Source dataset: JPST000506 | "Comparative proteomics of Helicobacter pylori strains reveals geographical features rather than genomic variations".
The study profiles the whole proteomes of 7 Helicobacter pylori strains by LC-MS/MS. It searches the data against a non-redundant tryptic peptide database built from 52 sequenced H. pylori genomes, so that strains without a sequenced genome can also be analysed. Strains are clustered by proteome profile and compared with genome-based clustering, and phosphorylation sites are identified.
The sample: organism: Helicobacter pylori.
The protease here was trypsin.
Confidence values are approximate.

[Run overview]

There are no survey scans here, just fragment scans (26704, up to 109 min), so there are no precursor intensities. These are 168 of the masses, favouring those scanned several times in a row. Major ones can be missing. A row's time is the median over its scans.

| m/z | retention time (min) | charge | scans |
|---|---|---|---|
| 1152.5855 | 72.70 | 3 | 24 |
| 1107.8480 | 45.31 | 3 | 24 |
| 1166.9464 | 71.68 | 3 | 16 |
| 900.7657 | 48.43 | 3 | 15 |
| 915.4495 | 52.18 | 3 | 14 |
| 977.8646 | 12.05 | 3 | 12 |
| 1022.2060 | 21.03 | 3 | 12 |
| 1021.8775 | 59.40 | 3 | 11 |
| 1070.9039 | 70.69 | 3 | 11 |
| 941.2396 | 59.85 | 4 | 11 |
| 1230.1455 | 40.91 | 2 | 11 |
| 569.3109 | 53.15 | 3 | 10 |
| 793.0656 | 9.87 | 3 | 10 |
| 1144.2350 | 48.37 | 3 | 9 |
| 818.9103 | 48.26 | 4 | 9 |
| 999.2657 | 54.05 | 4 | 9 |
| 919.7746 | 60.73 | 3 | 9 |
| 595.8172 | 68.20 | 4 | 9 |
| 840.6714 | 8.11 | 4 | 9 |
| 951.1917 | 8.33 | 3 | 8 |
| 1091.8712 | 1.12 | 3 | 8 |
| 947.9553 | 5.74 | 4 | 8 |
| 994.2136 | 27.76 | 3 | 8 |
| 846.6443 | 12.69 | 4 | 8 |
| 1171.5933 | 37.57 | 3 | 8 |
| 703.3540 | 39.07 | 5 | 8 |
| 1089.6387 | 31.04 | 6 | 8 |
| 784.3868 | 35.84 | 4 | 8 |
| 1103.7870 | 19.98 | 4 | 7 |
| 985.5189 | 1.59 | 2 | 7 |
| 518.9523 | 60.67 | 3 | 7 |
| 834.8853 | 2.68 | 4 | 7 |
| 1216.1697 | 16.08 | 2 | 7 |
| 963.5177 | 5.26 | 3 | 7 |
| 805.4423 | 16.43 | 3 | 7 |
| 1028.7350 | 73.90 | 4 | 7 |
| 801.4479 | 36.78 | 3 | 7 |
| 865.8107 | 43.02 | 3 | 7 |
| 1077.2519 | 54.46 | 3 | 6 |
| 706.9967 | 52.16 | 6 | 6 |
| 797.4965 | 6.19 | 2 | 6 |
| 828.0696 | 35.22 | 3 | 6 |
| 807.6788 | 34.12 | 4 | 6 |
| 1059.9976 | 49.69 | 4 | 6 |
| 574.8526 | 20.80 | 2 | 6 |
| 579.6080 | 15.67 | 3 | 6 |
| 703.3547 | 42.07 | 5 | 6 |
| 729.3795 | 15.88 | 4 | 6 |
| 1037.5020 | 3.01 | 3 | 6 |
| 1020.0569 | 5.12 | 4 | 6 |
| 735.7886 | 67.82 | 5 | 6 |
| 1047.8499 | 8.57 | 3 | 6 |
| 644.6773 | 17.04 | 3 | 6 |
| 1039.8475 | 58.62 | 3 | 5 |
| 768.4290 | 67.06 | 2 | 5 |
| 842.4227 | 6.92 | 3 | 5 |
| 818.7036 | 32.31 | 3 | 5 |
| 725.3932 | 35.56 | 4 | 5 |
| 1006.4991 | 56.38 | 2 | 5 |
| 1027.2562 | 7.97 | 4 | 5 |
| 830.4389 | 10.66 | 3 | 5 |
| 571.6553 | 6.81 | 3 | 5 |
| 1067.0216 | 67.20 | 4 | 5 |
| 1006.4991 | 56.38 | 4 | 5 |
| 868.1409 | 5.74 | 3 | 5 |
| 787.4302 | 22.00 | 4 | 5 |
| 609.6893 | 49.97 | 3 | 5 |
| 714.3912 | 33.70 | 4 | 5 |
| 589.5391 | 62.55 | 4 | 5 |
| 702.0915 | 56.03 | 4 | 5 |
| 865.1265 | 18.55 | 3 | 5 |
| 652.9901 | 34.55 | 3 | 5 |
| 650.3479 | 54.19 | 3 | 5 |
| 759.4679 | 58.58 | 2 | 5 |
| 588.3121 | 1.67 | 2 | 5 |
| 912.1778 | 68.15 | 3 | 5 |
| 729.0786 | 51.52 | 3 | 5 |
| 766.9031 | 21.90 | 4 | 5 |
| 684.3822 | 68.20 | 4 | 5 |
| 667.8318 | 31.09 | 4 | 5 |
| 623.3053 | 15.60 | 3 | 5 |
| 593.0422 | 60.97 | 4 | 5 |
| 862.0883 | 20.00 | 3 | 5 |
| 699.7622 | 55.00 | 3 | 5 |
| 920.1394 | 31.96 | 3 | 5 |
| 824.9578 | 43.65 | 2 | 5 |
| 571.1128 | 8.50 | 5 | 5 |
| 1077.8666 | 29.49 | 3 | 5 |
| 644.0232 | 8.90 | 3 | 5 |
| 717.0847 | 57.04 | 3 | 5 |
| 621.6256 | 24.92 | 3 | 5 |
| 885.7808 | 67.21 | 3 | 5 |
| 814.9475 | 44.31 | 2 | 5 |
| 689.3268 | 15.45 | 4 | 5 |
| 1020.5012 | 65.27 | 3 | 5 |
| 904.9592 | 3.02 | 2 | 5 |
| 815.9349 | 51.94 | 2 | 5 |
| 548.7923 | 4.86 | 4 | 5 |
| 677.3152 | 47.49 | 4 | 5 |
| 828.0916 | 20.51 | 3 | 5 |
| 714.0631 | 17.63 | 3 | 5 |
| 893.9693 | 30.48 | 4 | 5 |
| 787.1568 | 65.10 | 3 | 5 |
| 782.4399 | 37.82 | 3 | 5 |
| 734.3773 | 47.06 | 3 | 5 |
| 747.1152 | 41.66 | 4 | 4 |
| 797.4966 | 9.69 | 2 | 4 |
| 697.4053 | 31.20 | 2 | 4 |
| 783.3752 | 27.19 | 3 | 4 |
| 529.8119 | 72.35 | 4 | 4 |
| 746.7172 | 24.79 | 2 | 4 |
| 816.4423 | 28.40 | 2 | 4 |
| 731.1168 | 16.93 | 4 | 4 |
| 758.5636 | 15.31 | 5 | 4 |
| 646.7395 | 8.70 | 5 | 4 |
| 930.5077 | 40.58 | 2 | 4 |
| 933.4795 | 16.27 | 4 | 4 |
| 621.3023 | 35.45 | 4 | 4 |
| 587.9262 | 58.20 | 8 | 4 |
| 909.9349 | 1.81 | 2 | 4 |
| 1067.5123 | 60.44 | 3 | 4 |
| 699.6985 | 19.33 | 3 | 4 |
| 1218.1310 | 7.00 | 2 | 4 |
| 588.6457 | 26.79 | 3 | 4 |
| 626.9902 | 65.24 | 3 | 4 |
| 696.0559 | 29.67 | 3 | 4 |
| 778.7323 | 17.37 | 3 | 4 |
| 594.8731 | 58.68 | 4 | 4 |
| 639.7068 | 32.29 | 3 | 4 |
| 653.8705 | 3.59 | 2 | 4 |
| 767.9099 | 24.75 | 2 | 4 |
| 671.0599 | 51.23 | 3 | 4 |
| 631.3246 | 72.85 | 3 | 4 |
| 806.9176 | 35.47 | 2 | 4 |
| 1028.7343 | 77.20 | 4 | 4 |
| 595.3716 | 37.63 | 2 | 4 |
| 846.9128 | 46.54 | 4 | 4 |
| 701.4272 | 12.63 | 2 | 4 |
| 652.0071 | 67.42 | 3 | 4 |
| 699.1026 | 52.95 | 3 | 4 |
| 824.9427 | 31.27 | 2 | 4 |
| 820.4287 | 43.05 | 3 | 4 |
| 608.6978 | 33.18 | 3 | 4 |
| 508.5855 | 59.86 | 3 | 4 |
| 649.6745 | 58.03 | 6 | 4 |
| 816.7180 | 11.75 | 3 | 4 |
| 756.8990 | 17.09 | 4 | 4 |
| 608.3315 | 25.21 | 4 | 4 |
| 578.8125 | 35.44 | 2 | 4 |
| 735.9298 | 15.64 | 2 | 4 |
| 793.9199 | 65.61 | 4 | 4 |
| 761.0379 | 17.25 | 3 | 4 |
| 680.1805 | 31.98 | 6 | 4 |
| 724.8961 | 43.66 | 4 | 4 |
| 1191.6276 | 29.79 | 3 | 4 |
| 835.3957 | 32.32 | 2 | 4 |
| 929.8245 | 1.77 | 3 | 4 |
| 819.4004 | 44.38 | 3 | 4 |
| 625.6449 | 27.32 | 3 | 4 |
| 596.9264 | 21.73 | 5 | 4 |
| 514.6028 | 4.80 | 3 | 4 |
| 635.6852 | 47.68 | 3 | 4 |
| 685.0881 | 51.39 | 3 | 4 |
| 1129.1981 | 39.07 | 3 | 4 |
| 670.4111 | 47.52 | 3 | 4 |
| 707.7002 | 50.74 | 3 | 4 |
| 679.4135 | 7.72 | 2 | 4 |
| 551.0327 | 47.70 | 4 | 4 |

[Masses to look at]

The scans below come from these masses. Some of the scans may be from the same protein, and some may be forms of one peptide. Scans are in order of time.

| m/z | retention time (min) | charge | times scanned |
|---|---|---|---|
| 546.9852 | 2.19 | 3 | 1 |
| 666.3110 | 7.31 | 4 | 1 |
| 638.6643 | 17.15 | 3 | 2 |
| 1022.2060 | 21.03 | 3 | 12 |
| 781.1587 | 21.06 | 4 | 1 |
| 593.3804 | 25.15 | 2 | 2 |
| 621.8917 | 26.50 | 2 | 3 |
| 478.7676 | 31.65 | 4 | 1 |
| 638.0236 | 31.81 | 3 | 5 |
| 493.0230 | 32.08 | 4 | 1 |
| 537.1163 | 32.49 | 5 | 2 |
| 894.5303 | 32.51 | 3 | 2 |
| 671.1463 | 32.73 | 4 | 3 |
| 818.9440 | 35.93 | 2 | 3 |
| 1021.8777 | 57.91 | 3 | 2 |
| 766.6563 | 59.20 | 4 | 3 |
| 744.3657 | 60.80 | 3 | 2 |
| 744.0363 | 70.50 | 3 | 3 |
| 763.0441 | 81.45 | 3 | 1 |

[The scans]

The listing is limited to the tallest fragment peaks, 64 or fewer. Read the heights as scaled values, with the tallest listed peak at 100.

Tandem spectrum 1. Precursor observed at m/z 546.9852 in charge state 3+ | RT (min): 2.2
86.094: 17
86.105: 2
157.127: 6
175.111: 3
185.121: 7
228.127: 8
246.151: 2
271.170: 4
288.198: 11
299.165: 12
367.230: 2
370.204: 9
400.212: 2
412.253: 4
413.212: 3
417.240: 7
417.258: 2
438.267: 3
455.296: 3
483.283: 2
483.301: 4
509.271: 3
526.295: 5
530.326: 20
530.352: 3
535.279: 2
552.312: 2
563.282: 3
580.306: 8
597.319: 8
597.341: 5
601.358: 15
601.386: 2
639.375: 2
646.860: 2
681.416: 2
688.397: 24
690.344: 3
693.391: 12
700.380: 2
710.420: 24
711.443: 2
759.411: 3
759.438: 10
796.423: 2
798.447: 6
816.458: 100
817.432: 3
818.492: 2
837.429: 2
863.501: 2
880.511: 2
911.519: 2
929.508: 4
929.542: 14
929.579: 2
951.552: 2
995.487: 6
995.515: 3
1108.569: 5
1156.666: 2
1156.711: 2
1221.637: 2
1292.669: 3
Leading candidate: ALNALNLLGASALELR
Confidence: uncertain, 50%
Other contenders: ALNALNIIGASALELR - uncertain, 50%
The sequence fits with Ile and with Leu.
Source protein: a variant or close relative of Proline--tRNA ligase (proS, P56124)
Ion assignments (first sequence):
immonium L/I: 86.094
a2: 157.127
a3: 271.170
y2: 288.198
b3: 299.165
b4: 370.204
y3-NH3: 400.212
internal-LNAL: 412.253
internal-NALN: 413.212
y3: 417.240
a5: 455.296
b5: 483.301
y4: 530.326
b6-NH3: 580.306
b6: 597.341
y5: 601.358
y6: 688.397
b7-NH3: 693.391
b7: 710.420
y7: 759.438
y8-H2O: 798.447
y8: 816.458
b9-NH3: 863.501
b9: 880.511
y9-H2O: 911.519
y9: 929.542
b10: 951.552
y11: 1156.666

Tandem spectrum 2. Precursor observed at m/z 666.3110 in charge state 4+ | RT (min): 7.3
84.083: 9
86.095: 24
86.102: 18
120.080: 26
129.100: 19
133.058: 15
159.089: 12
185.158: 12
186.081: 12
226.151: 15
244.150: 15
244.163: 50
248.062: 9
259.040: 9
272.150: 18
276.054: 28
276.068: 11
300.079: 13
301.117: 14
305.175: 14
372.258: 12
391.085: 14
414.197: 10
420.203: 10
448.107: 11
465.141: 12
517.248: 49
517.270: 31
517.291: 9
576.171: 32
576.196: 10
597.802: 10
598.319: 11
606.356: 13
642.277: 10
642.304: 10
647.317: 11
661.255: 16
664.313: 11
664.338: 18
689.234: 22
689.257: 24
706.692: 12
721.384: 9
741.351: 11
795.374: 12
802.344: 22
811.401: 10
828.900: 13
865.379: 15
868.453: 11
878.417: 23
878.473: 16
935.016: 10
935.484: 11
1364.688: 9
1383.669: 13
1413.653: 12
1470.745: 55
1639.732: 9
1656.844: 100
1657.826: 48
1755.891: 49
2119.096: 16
Leading candidate: unassigned

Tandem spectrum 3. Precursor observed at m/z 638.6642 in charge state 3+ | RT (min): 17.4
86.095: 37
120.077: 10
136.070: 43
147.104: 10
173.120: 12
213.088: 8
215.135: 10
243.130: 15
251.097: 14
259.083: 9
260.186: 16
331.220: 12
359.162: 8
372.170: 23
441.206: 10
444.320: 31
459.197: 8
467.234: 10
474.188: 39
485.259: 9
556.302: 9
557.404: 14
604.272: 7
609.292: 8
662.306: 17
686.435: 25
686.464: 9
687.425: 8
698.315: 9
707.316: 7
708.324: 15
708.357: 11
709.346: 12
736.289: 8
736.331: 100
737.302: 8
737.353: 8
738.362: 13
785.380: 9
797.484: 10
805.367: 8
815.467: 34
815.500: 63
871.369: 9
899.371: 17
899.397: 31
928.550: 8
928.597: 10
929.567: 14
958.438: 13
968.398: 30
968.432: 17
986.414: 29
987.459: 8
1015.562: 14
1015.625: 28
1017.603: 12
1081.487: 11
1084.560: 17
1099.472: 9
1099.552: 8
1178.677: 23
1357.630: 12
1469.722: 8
Leading candidate: DRSDYVYSIEELIALK
Confidence: secure, 99%
Source protein: Phosphatidylglycerol lysyltransferase C-terminal domain-containing protein (BB406_03765, A0AAE5NYR1)
Ion assignments:
immonium L/I: 86.095
internal-IE-CO: 215.135
internal-IE: 243.130
y2: 260.186
b3: 359.162
b7-H2O++: 441.206
y4: 444.320
b4: 474.188
internal-IEEL: 485.259
y5: 557.404
y6: 686.435
a6: 708.324
b6: 736.331
y7-H2O: 797.484
y7: 815.500
b7: 899.397
y8: 928.550
a8: 958.438
b8-H2O: 968.398
b8: 986.414
y9: 1015.625
b9-H2O: 1081.487
b9: 1099.472
y10: 1178.677
b11: 1357.630

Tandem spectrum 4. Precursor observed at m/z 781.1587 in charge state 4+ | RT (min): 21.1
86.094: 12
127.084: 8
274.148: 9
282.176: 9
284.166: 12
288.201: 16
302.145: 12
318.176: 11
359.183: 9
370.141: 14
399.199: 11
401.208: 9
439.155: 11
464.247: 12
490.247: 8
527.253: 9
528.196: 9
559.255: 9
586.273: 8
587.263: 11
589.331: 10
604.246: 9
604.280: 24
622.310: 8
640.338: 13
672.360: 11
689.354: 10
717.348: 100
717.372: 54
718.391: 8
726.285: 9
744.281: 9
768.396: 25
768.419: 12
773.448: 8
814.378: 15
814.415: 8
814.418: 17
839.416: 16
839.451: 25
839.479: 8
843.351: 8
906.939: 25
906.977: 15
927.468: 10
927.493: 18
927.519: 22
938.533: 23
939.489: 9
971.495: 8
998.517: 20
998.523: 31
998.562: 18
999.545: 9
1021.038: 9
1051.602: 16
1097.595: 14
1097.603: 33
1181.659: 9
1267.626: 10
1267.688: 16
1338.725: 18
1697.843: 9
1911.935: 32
Leading candidate: (cam)-APYTDLPIAVLVNGGSASASEIVAGALQDHK
Confidence: favoured, 80%
Other contenders: other - outside chance, 20%
Source protein: PDZ domain-containing protein (F7218_02155, A0A7K1NZ75) (or a close relative), if the peptide is right
Ion assignments:
immonium L/I: 86.094
y2: 284.166
y3: 399.199
internal-ASEI: 401.208
b4: 490.247
y4: 527.253
b5-H2O: 587.263
y5-H2O: 622.310
y5: 640.338
y7: 768.396
y8: 839.451
y9: 938.533
y30+++: 998.523
b9: 999.545
y10: 1051.602
y23++: 1097.595
y12: 1267.688
y13: 1338.725
y18: 1697.843

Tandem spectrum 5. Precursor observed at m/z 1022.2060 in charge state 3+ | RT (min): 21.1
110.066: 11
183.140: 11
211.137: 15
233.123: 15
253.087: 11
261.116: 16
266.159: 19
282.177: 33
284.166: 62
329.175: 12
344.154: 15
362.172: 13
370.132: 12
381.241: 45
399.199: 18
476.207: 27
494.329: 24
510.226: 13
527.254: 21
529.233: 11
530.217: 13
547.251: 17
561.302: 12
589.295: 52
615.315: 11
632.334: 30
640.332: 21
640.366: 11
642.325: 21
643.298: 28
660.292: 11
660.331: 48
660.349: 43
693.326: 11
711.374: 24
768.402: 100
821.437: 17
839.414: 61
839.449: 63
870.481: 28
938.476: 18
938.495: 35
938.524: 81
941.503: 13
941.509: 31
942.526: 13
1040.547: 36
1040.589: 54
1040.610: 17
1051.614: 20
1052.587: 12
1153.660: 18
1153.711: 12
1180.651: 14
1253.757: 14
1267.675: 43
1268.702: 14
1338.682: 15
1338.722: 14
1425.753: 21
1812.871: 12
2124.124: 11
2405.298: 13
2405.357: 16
Leading candidate: APYTNLPIAVLVNGGSASASEIVAGALQDHK via the M+1 peak
Confidence: probable, 90%
Source protein: PDZ domain-containing protein (F7218_02155, A0A7K1NZ75)
Ion assignments:
y2-H2O: 266.159
internal-PIA: 282.177
y2: 284.166
internal-PYT: 362.172
y3: 399.199
internal-PYTN: 476.207
internal-PIAVL: 494.329
y4-NH3: 510.226
y4: 527.254
b5-H2O: 529.233
b5-NH3: 530.217
b5: 547.251
internal-PYTNL: 589.295
a6: 632.334
y5: 640.332
b6-H2O: 642.325
b6-NH3: 643.298
b6: 660.331
y6: 711.374
y7: 768.402
y8-H2O: 821.437
y8: 839.449
b8: 870.481
y9: 938.495
b9: 941.509
b9 M+1: 942.526
b10: 1040.589
y10: 1051.614
b11: 1153.660
y11: 1180.651
y12: 1267.675
y13: 1338.682
y14: 1425.753

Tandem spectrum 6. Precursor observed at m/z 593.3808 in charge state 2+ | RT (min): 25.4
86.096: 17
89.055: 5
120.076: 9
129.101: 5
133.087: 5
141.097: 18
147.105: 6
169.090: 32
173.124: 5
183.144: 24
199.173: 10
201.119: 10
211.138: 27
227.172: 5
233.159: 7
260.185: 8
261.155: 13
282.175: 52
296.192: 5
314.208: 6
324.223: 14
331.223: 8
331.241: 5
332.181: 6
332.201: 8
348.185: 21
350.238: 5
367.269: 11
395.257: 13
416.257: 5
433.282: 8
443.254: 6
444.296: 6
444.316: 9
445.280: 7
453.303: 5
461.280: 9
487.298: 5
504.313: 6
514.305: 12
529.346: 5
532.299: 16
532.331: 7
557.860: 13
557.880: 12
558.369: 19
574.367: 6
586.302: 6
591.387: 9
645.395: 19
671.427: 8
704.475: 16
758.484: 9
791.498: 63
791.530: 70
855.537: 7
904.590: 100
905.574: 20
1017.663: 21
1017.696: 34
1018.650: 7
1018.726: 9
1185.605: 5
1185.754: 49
Leading candidate: APLISLFIALK
Confidence: secure, 99%
Source protein: ABC transporter substrate-binding protein (HG562_07875, A0AAE7TS00)
Ion assignments:
immonium L/I: 86.096
y1-H2O: 129.101
a2: 141.097
b3: 282.175
y5++: 296.192
y3-NH3: 314.208
internal-PLI: 324.223
y3: 331.241
internal-FIA: 332.201
internal-SLF: 348.185
a4: 367.269
b4: 395.257
y8-NH3++: 444.296
y4: 444.316
internal-LFIA: 445.280
internal-ISLF: 461.280
y10++: 557.860
y5-NH3: 574.367
y5: 591.387
y6: 704.475
y7: 791.498
b8: 855.537
y8: 904.590
y9: 1017.663
y9 M+1: 1018.650
prec: 1185.754

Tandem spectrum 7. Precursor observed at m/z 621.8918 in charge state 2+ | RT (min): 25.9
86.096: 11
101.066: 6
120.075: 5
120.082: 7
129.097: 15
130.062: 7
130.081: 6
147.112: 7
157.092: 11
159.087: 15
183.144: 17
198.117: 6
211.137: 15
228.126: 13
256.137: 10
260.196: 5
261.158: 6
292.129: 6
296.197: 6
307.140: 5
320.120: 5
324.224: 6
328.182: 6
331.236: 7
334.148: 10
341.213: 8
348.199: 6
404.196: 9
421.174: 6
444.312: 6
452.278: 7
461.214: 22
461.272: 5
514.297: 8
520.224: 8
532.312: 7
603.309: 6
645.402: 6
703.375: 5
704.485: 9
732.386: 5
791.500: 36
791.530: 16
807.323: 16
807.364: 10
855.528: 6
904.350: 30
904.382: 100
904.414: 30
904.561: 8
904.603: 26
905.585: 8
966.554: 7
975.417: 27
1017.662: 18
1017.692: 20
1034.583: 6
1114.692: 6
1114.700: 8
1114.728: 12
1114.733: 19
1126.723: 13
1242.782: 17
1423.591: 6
Compared with scan 6, the neutral mass is about 57.02 Da heavier. The peaks in common include scan 6's y3, y4, y5++, y6, y7, y8 and y9. Moved by the same mass: scan 6's b4 to 452.278.
Leading candidate: (cam)-APLISLFIALK
Confidence: probable, 85%
Other contenders: other - outside chance, 15%
Source protein: ABC transporter substrate-binding protein (HG562_07875, A0AAE7TS00)
Ion assignments:
immonium L/I: 86.096
immonium F: 120.082
y1: 147.112
a2: 198.117
y2: 260.196
y5++: 296.197
internal-PLI: 324.224
y3: 331.236
y4: 444.312
b4: 452.278
internal-ISLF: 461.272
y6: 704.485
y7: 791.500
y8: 904.603
y9: 1017.662
y10: 1114.728
prec: 1242.782

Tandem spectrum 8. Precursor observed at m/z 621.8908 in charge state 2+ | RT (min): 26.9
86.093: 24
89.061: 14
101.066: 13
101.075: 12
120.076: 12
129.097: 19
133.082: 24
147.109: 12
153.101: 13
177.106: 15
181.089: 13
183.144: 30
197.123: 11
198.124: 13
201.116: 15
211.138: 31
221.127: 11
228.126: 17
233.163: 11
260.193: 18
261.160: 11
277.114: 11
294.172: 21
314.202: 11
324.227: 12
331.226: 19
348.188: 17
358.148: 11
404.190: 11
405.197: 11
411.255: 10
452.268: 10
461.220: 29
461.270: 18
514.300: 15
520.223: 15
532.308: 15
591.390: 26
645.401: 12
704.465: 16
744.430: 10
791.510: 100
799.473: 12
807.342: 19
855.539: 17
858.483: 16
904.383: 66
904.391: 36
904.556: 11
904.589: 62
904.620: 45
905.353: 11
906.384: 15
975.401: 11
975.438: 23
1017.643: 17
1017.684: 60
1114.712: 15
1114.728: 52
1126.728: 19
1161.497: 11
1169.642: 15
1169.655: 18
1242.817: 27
The same precursor as scan 7. The peaks in common include that scan's y1, y2, y7, y8, y9 and y10.
Leading candidate: (cam)-APLISLFIALK
Confidence: probable, 85%
Other contenders: other - outside chance, 15%
Source protein: ABC transporter substrate-binding protein (HG562_07875, A0AAE7TS00)
Ion assignments:
a1: 101.075
y1: 147.109
a2: 198.124
y2: 260.193
y3-NH3: 314.202
internal-PLI: 324.227
y3: 331.226
internal-SLF: 348.188
internal-PLIS: 411.255
internal-ISLF: 461.270
y5: 591.390
y6: 704.465
y7: 791.510
b7: 799.473
y8: 904.589
y9: 1017.684
y10: 1114.728

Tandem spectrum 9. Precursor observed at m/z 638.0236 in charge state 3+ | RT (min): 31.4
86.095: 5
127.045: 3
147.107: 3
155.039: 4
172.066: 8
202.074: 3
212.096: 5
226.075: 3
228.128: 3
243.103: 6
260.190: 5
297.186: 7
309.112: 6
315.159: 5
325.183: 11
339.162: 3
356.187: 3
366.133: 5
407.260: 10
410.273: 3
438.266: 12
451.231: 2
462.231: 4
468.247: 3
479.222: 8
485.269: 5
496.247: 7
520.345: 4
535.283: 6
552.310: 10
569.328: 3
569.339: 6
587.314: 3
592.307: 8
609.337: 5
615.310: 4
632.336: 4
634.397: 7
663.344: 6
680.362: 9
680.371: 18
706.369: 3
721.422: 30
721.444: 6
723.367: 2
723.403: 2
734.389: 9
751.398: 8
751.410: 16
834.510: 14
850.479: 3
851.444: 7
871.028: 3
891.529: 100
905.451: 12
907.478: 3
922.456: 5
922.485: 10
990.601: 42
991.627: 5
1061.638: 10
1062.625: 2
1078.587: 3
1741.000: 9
Leading candidate: GNPGGLLNQAVGLSNLFIK
Confidence: secure, 99%
Source protein: PDZ domain-containing protein (F7218_02155, A0A7K1NZ75)
Ion assignments:
immonium L/I: 86.095
b2: 172.066
y2: 260.190
b4-NH3: 309.112
internal-PGGL: 325.183
b5-NH3: 366.133
y3: 407.260
internal-PGGLL: 438.266
internal-SNLF: 462.231
b6-NH3: 479.222
b6: 496.247
y4: 520.345
internal-PGGLLN: 552.310
b7-NH3: 592.307
b7: 609.337
prec-NH3+++: 632.336
y5: 634.397
b8-NH3: 706.369
y6: 721.422
b8: 723.367
y7: 834.510
b9: 851.444
y17++: 871.028
y8: 891.529
b10-NH3: 905.451
b10: 922.485
y9: 990.601
y10: 1061.638
y10 M+1: 1062.625
b12: 1078.587
y17: 1741.000

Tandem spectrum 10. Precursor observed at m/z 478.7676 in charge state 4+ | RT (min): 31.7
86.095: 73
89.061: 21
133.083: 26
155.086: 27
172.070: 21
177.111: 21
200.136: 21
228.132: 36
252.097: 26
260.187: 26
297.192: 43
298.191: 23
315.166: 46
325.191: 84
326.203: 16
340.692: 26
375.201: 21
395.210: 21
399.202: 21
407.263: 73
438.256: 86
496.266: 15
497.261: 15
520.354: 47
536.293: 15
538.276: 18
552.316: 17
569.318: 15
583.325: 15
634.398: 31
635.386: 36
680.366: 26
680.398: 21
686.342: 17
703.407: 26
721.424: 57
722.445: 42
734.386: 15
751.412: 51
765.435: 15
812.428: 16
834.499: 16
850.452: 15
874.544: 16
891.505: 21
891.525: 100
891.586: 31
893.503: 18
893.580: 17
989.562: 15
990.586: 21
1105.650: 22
The same neutral mass as scan 9, at another charge and at about the same time. Shared peaks include scan 9's y2, y3, y4, y5, y6, y7, y8 and y9.
Leading candidate: GNPGGLLNQAVGLSNLFIK
Confidence: secure, 99%
Source protein: PDZ domain-containing protein (F7218_02155, A0A7K1NZ75)
Ion assignments:
immonium L/I: 86.095
b2: 172.070
internal-GGL: 228.132
b3-NH3: 252.097
y2: 260.187
internal-LSN: 315.166
internal-NLF: 375.201
y3: 407.263
b6: 496.266
y4: 520.354
internal-PGGLLN: 552.316
y5: 634.398
y6-H2O: 703.407
y6: 721.424
y14++: 765.435
y7: 834.499
y8: 891.525
y9: 990.586

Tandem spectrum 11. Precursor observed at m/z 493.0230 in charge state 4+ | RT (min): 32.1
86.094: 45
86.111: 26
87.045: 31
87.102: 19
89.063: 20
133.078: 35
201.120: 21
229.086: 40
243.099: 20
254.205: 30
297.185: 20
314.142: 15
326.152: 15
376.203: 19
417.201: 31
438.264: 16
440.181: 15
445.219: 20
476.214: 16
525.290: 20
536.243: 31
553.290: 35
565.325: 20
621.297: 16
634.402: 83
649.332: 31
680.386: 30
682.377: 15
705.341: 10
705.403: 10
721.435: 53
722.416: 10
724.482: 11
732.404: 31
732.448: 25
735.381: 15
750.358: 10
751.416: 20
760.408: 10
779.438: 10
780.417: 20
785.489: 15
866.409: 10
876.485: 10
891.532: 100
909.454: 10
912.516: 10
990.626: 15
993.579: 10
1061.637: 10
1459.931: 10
Against scan 9, the neutral mass is about 57.01 Da heavier. Shared peaks include that scan's y5, y6, y8 and y10. Moved by the same mass: that scan's b2 to 229.086.
Leading candidate: (cam)-GNPGGLLNQAVGLSNLFIK
Confidence: favoured, 70%
Other contenders: other - outside chance, 30%
Source protein: PDZ domain-containing protein (F7218_02155, A0A7K1NZ75), if the peptide is right
Ion assignments:
immonium L/I: 86.094
b2: 229.086
b3: 326.152
b5: 440.181
a6: 525.290
b6-NH3: 536.243
b6: 553.290
y5: 634.402
b7-NH3: 649.332
y6: 721.435
b8: 780.417
y15-NH3++: 785.489
y8: 891.532
y9: 990.626
y10: 1061.637

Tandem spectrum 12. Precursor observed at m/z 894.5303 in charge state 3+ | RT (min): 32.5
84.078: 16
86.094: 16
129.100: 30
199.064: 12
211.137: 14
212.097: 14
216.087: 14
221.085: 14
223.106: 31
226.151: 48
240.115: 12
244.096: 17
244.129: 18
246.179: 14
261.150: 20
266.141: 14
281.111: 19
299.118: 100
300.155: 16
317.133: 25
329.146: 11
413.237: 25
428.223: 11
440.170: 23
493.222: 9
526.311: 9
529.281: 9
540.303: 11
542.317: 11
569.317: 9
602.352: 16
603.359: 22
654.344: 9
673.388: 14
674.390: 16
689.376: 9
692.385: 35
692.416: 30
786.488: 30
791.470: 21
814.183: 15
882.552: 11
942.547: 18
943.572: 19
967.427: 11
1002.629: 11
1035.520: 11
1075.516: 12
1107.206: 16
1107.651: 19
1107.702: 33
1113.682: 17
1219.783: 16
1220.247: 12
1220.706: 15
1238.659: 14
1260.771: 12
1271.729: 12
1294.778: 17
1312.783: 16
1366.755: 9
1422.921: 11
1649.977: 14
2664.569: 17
Leading candidate: NEPKPLVFNIIRDIIKVPSVYVK
Confidence: probable, 90%
Source protein: PDZ domain-containing protein (F7218_02155, A0A7K1NZ75)
Ion assignments:
immonium L/I: 86.094
b2: 244.096
y2: 246.179
y6-H2O: 674.390
y6: 692.385
y7: 791.470
y16-H2O++: 943.572
y19++: 1107.206
y19++ M+1: 1107.702
y21++: 1219.783
y11: 1260.771
b14: 1649.977

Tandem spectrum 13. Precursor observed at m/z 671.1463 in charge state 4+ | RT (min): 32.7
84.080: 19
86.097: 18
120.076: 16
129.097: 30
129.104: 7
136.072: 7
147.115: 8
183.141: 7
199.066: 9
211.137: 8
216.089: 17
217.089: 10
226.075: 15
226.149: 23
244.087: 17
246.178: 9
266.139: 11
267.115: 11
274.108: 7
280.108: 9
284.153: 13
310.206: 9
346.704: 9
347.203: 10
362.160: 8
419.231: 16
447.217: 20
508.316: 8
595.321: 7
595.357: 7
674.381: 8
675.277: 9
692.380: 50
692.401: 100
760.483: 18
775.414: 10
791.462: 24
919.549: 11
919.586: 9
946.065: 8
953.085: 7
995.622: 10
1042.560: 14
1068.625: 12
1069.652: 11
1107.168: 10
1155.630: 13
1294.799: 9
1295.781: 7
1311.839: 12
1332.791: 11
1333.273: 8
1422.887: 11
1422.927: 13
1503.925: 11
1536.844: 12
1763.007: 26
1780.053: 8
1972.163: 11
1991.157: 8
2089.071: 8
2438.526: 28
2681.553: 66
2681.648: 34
The same neutral mass as scan 12, in a different charge state and at about the same time. Shared peaks include that scan's y2, y6 and y7.
Leading candidate: NEPKPLVFNIIRDIIKVPSVYVK
Confidence: probable, 90%
Source protein: PDZ domain-containing protein (F7218_02155, A0A7K1NZ75)
Ion assignments:
immonium K-NH3: 84.080
immonium L/I: 86.097
y1-H2O: 129.104
y1: 147.115
b2-H2O: 226.075
b2: 244.087
y2: 246.178
y6++: 346.704
y4: 508.316
y5: 595.357
y6-H2O: 674.381
y6: 692.401
y7: 791.462
y8: 919.549
b16++: 946.065
b17++: 995.622
y19++: 1107.168
b13: 1536.844
b15: 1763.007
b17-H2O: 1972.163
y21: 2438.526
prec: 2681.553

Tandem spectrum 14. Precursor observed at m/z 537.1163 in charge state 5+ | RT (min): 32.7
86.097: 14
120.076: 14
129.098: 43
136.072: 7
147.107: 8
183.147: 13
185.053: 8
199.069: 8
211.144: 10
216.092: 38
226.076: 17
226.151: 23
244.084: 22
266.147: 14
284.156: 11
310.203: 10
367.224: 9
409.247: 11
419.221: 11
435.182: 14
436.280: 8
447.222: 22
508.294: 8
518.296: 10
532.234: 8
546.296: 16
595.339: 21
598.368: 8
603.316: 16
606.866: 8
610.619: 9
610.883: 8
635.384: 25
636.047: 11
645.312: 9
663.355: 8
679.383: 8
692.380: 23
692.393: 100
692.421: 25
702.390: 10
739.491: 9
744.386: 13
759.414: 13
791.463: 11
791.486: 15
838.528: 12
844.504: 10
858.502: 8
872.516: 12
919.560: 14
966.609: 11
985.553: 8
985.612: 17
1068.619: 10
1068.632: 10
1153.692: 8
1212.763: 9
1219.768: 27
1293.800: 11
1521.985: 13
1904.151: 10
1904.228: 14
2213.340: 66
Same neutral mass as scan 13, at another charge and at about the same time. The peaks in common include scan 13's b2, y6, y7 and y8.
Leading candidate: NEPKPLVFNIIRDIIKVPSVYVK
Confidence: secure, 99%
Source protein: PDZ domain-containing protein (F7218_02155, A0A7K1NZ75)
Ion assignments:
immonium L/I: 86.097
y1: 147.107
internal-PL-CO: 183.147
internal-PL: 211.144
a2: 216.092
b2-H2O: 226.076
internal-PK: 226.151
b2: 244.084
internal-VPS-H2O: 266.147
internal-VPS: 284.156
y3: 409.247
internal-PSVY: 447.222
y4: 508.294
internal-PSVYV: 546.296
y5: 595.339
y16+++: 635.384
b6: 679.383
y6: 692.393
b12-H2O++: 702.390
y7: 791.463
y8: 919.560
y21++: 1219.768
y16: 1904.151
y19: 2213.340

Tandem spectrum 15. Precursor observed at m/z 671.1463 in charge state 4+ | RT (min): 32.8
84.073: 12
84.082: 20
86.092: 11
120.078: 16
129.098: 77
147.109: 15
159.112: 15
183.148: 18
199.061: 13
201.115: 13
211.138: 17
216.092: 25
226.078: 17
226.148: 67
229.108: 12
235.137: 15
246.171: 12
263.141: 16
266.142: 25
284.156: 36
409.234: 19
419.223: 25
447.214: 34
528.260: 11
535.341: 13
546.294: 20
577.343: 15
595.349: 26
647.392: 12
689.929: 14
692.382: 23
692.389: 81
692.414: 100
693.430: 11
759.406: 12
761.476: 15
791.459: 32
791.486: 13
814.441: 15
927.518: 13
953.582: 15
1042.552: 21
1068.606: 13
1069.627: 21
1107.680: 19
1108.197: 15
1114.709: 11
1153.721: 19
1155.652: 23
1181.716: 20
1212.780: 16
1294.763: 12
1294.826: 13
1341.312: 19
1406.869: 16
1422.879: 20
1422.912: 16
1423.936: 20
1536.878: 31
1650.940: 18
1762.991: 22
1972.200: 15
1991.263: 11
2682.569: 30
The same precursor as scan 13 and at about the same time. Recurring here: scan 13's b15, y2, y5, y6 and y7.
Leading candidate: NEPKPLVFNIIRDIIKVPSVYVK
Confidence: probable, 85%
Other contenders: other - outside chance, 15%
Source protein: PDZ domain-containing protein (F7218_02155, A0A7K1NZ75)
Ion assignments:
immonium K-NH3: 84.082
immonium F: 120.078
y1-H2O: 129.098
y1: 147.109
a2: 216.092
b2-H2O: 226.078
y2: 246.171
internal-VPS-H2O: 266.142
internal-VPS: 284.156
y3: 409.234
internal-PSVY: 447.214
internal-PSVYV: 546.294
y5-H2O: 577.343
y5: 595.349
y6: 692.389
y7: 791.459
b13: 1536.878
b15: 1762.991
b17-H2O: 1972.200

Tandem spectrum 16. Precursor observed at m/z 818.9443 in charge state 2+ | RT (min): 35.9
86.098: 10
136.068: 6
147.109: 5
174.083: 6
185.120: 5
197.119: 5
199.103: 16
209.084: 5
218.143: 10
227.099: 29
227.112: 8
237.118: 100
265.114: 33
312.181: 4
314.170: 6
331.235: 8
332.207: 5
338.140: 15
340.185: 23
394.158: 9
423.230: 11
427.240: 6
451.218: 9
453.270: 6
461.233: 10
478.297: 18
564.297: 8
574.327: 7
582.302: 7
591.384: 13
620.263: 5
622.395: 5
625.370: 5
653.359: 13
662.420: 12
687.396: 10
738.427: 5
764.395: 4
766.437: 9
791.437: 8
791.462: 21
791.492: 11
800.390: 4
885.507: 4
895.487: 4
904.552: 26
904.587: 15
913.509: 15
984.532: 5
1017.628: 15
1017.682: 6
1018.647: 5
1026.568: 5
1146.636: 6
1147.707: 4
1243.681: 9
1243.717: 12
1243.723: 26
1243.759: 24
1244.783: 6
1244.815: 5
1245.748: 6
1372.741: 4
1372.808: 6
Leading candidate: TYEPEILEALFIAK
Confidence: secure, 99%
Source protein: Pyridoxine 5'-phosphate synthase (pdxJ, A0A6F8EW83)
Ion assignments:
immonium L/I: 86.098
y1: 147.109
internal-EP-CO: 199.103
y2: 218.143
internal-EP: 227.099
a2: 237.118
b2: 265.114
internal-LEA: 314.170
y3: 331.235
internal-PEI: 340.185
b3: 394.158
internal-PEIL: 453.270
internal-EALF: 461.233
y4: 478.297
internal-PEILE: 582.302
y5: 591.384
b5: 620.263
y6: 662.420
y7: 791.462
y8: 904.552
y9: 1017.628
y9 M+1: 1018.647
y10: 1146.636
y11: 1243.723
y12: 1372.741

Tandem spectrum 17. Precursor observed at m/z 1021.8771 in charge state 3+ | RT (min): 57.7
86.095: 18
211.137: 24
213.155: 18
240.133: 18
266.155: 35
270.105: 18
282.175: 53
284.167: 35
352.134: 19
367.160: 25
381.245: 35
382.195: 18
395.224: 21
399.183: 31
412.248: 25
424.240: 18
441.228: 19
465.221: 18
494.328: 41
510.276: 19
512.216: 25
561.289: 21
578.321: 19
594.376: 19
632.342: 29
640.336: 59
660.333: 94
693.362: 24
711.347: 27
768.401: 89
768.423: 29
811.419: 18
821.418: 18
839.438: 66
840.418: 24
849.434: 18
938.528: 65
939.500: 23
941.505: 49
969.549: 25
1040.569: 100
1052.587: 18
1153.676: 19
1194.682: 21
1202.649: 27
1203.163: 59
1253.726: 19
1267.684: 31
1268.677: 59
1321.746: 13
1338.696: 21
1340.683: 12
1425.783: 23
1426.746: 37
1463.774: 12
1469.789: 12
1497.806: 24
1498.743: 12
Leading candidate: APYTNLPIAVLVNGGSASASEIVAGALQDHK
Confidence: probable, 90%
Source protein: PDZ domain-containing protein (F7218_02155, A0A7K1NZ75)
Ion assignments:
immonium L/I: 86.095
y2: 284.167
internal-PIAV: 381.245
y3: 399.183
internal-PIAVL: 494.328
a6: 632.342
y5: 640.336
b6: 660.333
y6-H2O: 693.362
y7: 768.401
y8-H2O: 821.418
y8: 839.438
y18-H2O++: 840.418
y18++: 849.434
y9: 938.528
b9: 941.505
b10: 1040.569
b11: 1153.676
y25++: 1202.649
y25++ M+1: 1203.163
y12: 1267.684
y13: 1338.696
y14: 1425.783
b15-NH3: 1463.774

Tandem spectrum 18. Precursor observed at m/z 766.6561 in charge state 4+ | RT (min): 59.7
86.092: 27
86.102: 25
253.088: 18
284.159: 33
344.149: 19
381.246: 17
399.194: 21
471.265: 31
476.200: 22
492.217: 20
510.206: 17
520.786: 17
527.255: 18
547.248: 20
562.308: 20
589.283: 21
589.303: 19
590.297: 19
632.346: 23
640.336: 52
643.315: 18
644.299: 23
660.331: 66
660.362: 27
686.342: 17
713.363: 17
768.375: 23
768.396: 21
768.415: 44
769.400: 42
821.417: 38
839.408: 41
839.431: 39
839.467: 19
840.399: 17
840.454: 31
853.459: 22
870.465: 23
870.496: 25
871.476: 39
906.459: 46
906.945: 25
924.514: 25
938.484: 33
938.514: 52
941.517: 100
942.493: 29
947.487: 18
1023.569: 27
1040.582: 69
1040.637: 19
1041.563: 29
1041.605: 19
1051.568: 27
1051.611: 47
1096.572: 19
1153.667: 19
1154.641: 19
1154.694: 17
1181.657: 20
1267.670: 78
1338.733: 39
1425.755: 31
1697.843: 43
Same neutral mass as scan 17, at another charge, but 2 min later. Shared peaks include that scan's b10, b11, y5, y7, y8, y9, y12 and y14.
Leading candidate: APYTNLPIAVLVNGGSASASEIVAGALQDHK
Confidence: secure, 99%
Source protein: PDZ domain-containing protein (F7218_02155, A0A7K1NZ75)
Ion assignments:
internal-DH: 253.088
internal-PIAV: 381.246
y3: 399.194
y4: 527.255
b5: 547.248
internal-PYTNL: 589.303
a6: 632.346
y5: 640.336
b6-NH3: 643.315
b6: 660.331
internal-PYTNLP: 686.342
y14++: 713.363
y7: 768.396
y8-H2O: 821.417
y8: 839.431
y18-H2O++: 840.399
b8-NH3: 853.459
b8: 870.465
y19++: 906.459
y9: 938.514
b9: 941.517
y20-NH3++: 947.487
b10-NH3: 1023.569
b10: 1040.582
y10: 1051.568
b11: 1153.667
y12: 1267.670
y13: 1338.733
y14: 1425.755
y18: 1697.843

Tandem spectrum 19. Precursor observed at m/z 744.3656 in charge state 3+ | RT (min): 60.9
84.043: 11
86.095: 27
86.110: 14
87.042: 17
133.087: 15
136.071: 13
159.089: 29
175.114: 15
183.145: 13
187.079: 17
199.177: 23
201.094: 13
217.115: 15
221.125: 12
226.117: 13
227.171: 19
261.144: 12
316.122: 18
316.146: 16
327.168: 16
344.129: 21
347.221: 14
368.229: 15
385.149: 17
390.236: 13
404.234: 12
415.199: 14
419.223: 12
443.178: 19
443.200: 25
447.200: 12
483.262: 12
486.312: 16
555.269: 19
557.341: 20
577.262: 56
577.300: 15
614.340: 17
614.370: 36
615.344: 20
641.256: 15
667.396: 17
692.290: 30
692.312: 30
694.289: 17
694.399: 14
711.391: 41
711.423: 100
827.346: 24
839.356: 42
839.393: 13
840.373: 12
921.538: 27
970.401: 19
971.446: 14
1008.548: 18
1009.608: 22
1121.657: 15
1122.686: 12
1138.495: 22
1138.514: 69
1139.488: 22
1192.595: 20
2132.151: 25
Leading candidate: IIYLGSFAEVPAMFN(deam)TWDR
Confidence: probable, 90%
Source protein: ABC transporter substrate-binding protein (HG562_07875, A0AAE7TS00)
Ion assignments:
immonium E-H2O: 84.043
immonium L/I: 86.095
immonium W: 159.089
y1: 175.114
a2: 199.177
b2: 227.171
b3: 390.236
internal-PAMF: 447.200
y4: 577.262
y5: 692.290
y14-H2O++: 827.346
y6: 839.356
y6 M+1: 840.373
y7: 970.401
y9: 1138.495
y9 M+1: 1139.488

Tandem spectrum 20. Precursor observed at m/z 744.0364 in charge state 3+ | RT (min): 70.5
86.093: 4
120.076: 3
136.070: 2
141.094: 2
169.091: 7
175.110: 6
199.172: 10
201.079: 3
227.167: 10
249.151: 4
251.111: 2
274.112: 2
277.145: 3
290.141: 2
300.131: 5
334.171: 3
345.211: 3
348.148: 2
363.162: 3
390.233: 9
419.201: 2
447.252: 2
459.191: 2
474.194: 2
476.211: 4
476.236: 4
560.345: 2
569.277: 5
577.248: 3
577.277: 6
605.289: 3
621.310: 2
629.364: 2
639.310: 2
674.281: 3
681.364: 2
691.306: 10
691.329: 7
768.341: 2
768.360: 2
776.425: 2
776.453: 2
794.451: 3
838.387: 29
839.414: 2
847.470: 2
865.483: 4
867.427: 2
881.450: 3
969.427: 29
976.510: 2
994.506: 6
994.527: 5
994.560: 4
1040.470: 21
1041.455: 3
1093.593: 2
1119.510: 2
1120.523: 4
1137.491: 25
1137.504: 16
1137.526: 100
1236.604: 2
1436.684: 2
Compared with scan 19, the neutral mass is about 0.99 Da lighter. The peaks in common include scan 19's b2 and b3. Moved by the same mass: scan 19's y5 to 691.306, y6 to 838.387, y7 to 969.427, y9 to 1137.504.
Leading candidate: IIYLGSFAEVPAMFNTWDR
Confidence: secure, 99%
Source protein: ABC transporter substrate-binding protein (HG562_07875, A0AAE7TS00)
Ion assignments:
a1: 86.093
b2: 227.167
y2: 290.141
internal-FNT: 363.162
b3: 390.233
y3-NH3: 459.191
y7-H2O++: 476.211
y3: 476.236
b5: 560.345
y9++: 569.277
y4: 577.277
b6-H2O: 629.364
y5-NH3: 674.281
y5: 691.306
b7-H2O: 776.425
b7: 794.451
y6: 838.387
b8-H2O: 847.470
b8: 865.483
y7: 969.427
b9-H2O: 976.510
b9: 994.527
y8: 1040.470
b10: 1093.593
y9-H2O: 1119.510
y9-NH3: 1120.523
y9: 1137.504
y10: 1236.604
y12: 1436.684

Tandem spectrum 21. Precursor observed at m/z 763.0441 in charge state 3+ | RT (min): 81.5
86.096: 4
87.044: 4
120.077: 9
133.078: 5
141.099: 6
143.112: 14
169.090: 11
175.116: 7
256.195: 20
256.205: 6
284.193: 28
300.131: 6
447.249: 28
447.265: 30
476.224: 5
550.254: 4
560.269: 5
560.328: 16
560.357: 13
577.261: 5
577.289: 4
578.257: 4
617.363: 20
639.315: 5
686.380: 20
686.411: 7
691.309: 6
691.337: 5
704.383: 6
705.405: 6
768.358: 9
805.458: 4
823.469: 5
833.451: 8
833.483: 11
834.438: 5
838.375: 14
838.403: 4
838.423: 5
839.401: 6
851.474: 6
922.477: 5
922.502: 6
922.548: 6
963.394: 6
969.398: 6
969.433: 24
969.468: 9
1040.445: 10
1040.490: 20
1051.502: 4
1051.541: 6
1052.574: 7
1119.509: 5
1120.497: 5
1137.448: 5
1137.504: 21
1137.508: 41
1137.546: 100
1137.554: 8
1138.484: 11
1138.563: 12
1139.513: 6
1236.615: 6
Compared with scan 20, the neutral mass is about 57.02 Da heavier. Recurring here: scan 20's y3, y5, y6, y7, y9 and y10. Shifted by that mass: scan 20's b2 to 284.193, b3 to 447.265, b5 to 617.363, b7 to 851.474, b8 to 922.502.
Leading candidate: (cam)-IIYLGSFAEVPAMFNTWDR
Confidence: favoured, 70%
Other contenders: other - outside chance, 30%
Source protein: ABC transporter substrate-binding protein (HG562_07875, A0AAE7TS00), if the peptide is right
Ion assignments:
immonium L/I: 86.096
a1: 143.112
y1: 175.116
a2: 256.205
b2: 284.193
internal-PAM: 300.131
b3: 447.265
y3: 476.224
y9-H2O++: 560.269
b4: 560.357
y4: 577.261
y4 M+1: 578.257
b5: 617.363
b6-H2O: 686.380
y5: 691.309
b6: 704.383
a7: 823.469
b7-H2O: 833.451
y6: 838.375
b7: 851.474
b8: 922.502
y7: 969.433
y8: 1040.445
b9: 1051.541
y9-H2O: 1119.509
y9-NH3: 1120.497
y9: 1137.508
y10: 1236.615

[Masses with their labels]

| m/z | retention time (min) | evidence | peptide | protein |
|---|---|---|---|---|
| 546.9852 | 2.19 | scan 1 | ALNALNLLGASALELR (I or L uncertain) | a variant or close relative of proS |
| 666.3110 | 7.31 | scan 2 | unknown | - |
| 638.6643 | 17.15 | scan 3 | DRSDYVYSIEELIALK | Phosphatidylglycerol lysyltransferase C-terminal domain-containing protein (A0AAE5NYR1) |
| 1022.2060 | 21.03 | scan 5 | APYTNLPIAVLVNGGSASASEIVAGALQDHK via the M+1 peak | PDZ domain-containing protein (A0A7K1NZ75) |
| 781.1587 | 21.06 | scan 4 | (cam)-APYTDLPIAVLVNGGSASASEIVAGALQDHK (uncertain) | PDZ domain-containing protein (A0A7K1NZ75) (or a close relative), if the peptide is right |
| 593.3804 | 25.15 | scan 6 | APLISLFIALK | ABC transporter substrate-binding protein (A0AAE7TS00) |
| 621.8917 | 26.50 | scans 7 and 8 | (cam)-APLISLFIALK | ABC transporter substrate-binding protein (A0AAE7TS00) |
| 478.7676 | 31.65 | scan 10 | GNPGGLLNQAVGLSNLFIK | PDZ domain-containing protein (A0A7K1NZ75) |
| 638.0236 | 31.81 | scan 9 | GNPGGLLNQAVGLSNLFIK | PDZ domain-containing protein (A0A7K1NZ75) |
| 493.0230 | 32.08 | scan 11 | (cam)-GNPGGLLNQAVGLSNLFIK (uncertain) | PDZ domain-containing protein (A0A7K1NZ75), if the peptide is right |
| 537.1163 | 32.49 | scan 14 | NEPKPLVFNIIRDIIKVPSVYVK | PDZ domain-containing protein (A0A7K1NZ75) |
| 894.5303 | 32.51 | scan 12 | NEPKPLVFNIIRDIIKVPSVYVK | PDZ domain-containing protein (A0A7K1NZ75) |
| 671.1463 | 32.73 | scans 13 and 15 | NEPKPLVFNIIRDIIKVPSVYVK | PDZ domain-containing protein (A0A7K1NZ75) |
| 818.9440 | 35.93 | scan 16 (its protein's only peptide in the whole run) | TYEPEILEALFIAK | pdxJ (rests on one peptide) |
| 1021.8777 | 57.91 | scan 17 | APYTNLPIAVLVNGGSASASEIVAGALQDHK | PDZ domain-containing protein (A0A7K1NZ75) |
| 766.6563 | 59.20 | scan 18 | APYTNLPIAVLVNGGSASASEIVAGALQDHK | PDZ domain-containing protein (A0A7K1NZ75) |
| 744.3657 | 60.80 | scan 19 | IIYLGSFAEVPAMFN(deam)TWDR | ABC transporter substrate-binding protein (A0AAE7TS00) |
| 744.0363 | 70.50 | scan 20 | IIYLGSFAEVPAMFNTWDR | ABC transporter substrate-binding protein (A0AAE7TS00) |
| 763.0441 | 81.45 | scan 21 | (cam)-IIYLGSFAEVPAMFNTWDR (uncertain) | ABC transporter substrate-binding protein (A0AAE7TS00), if the peptide is right |

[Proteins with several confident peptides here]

- Scans 5, 9, 10, 12, 13, 14, 15, 17 and 18: 3 peptides of PDZ domain-containing protein (F7218_02155, A0A7K1NZ75). These scans cover residues 182-204, 246-264 and 288-318 of its 459 residues. Scans 4 and 11 may belong here too.
- Scans 6, 7, 8, 19 and 20: 2 peptides of ABC transporter substrate-binding protein (HG562_07875, A0AAE7TS00). These scans cover residues 52-70 and 287-297 of its 333 residues. Scan 21 may belong here too.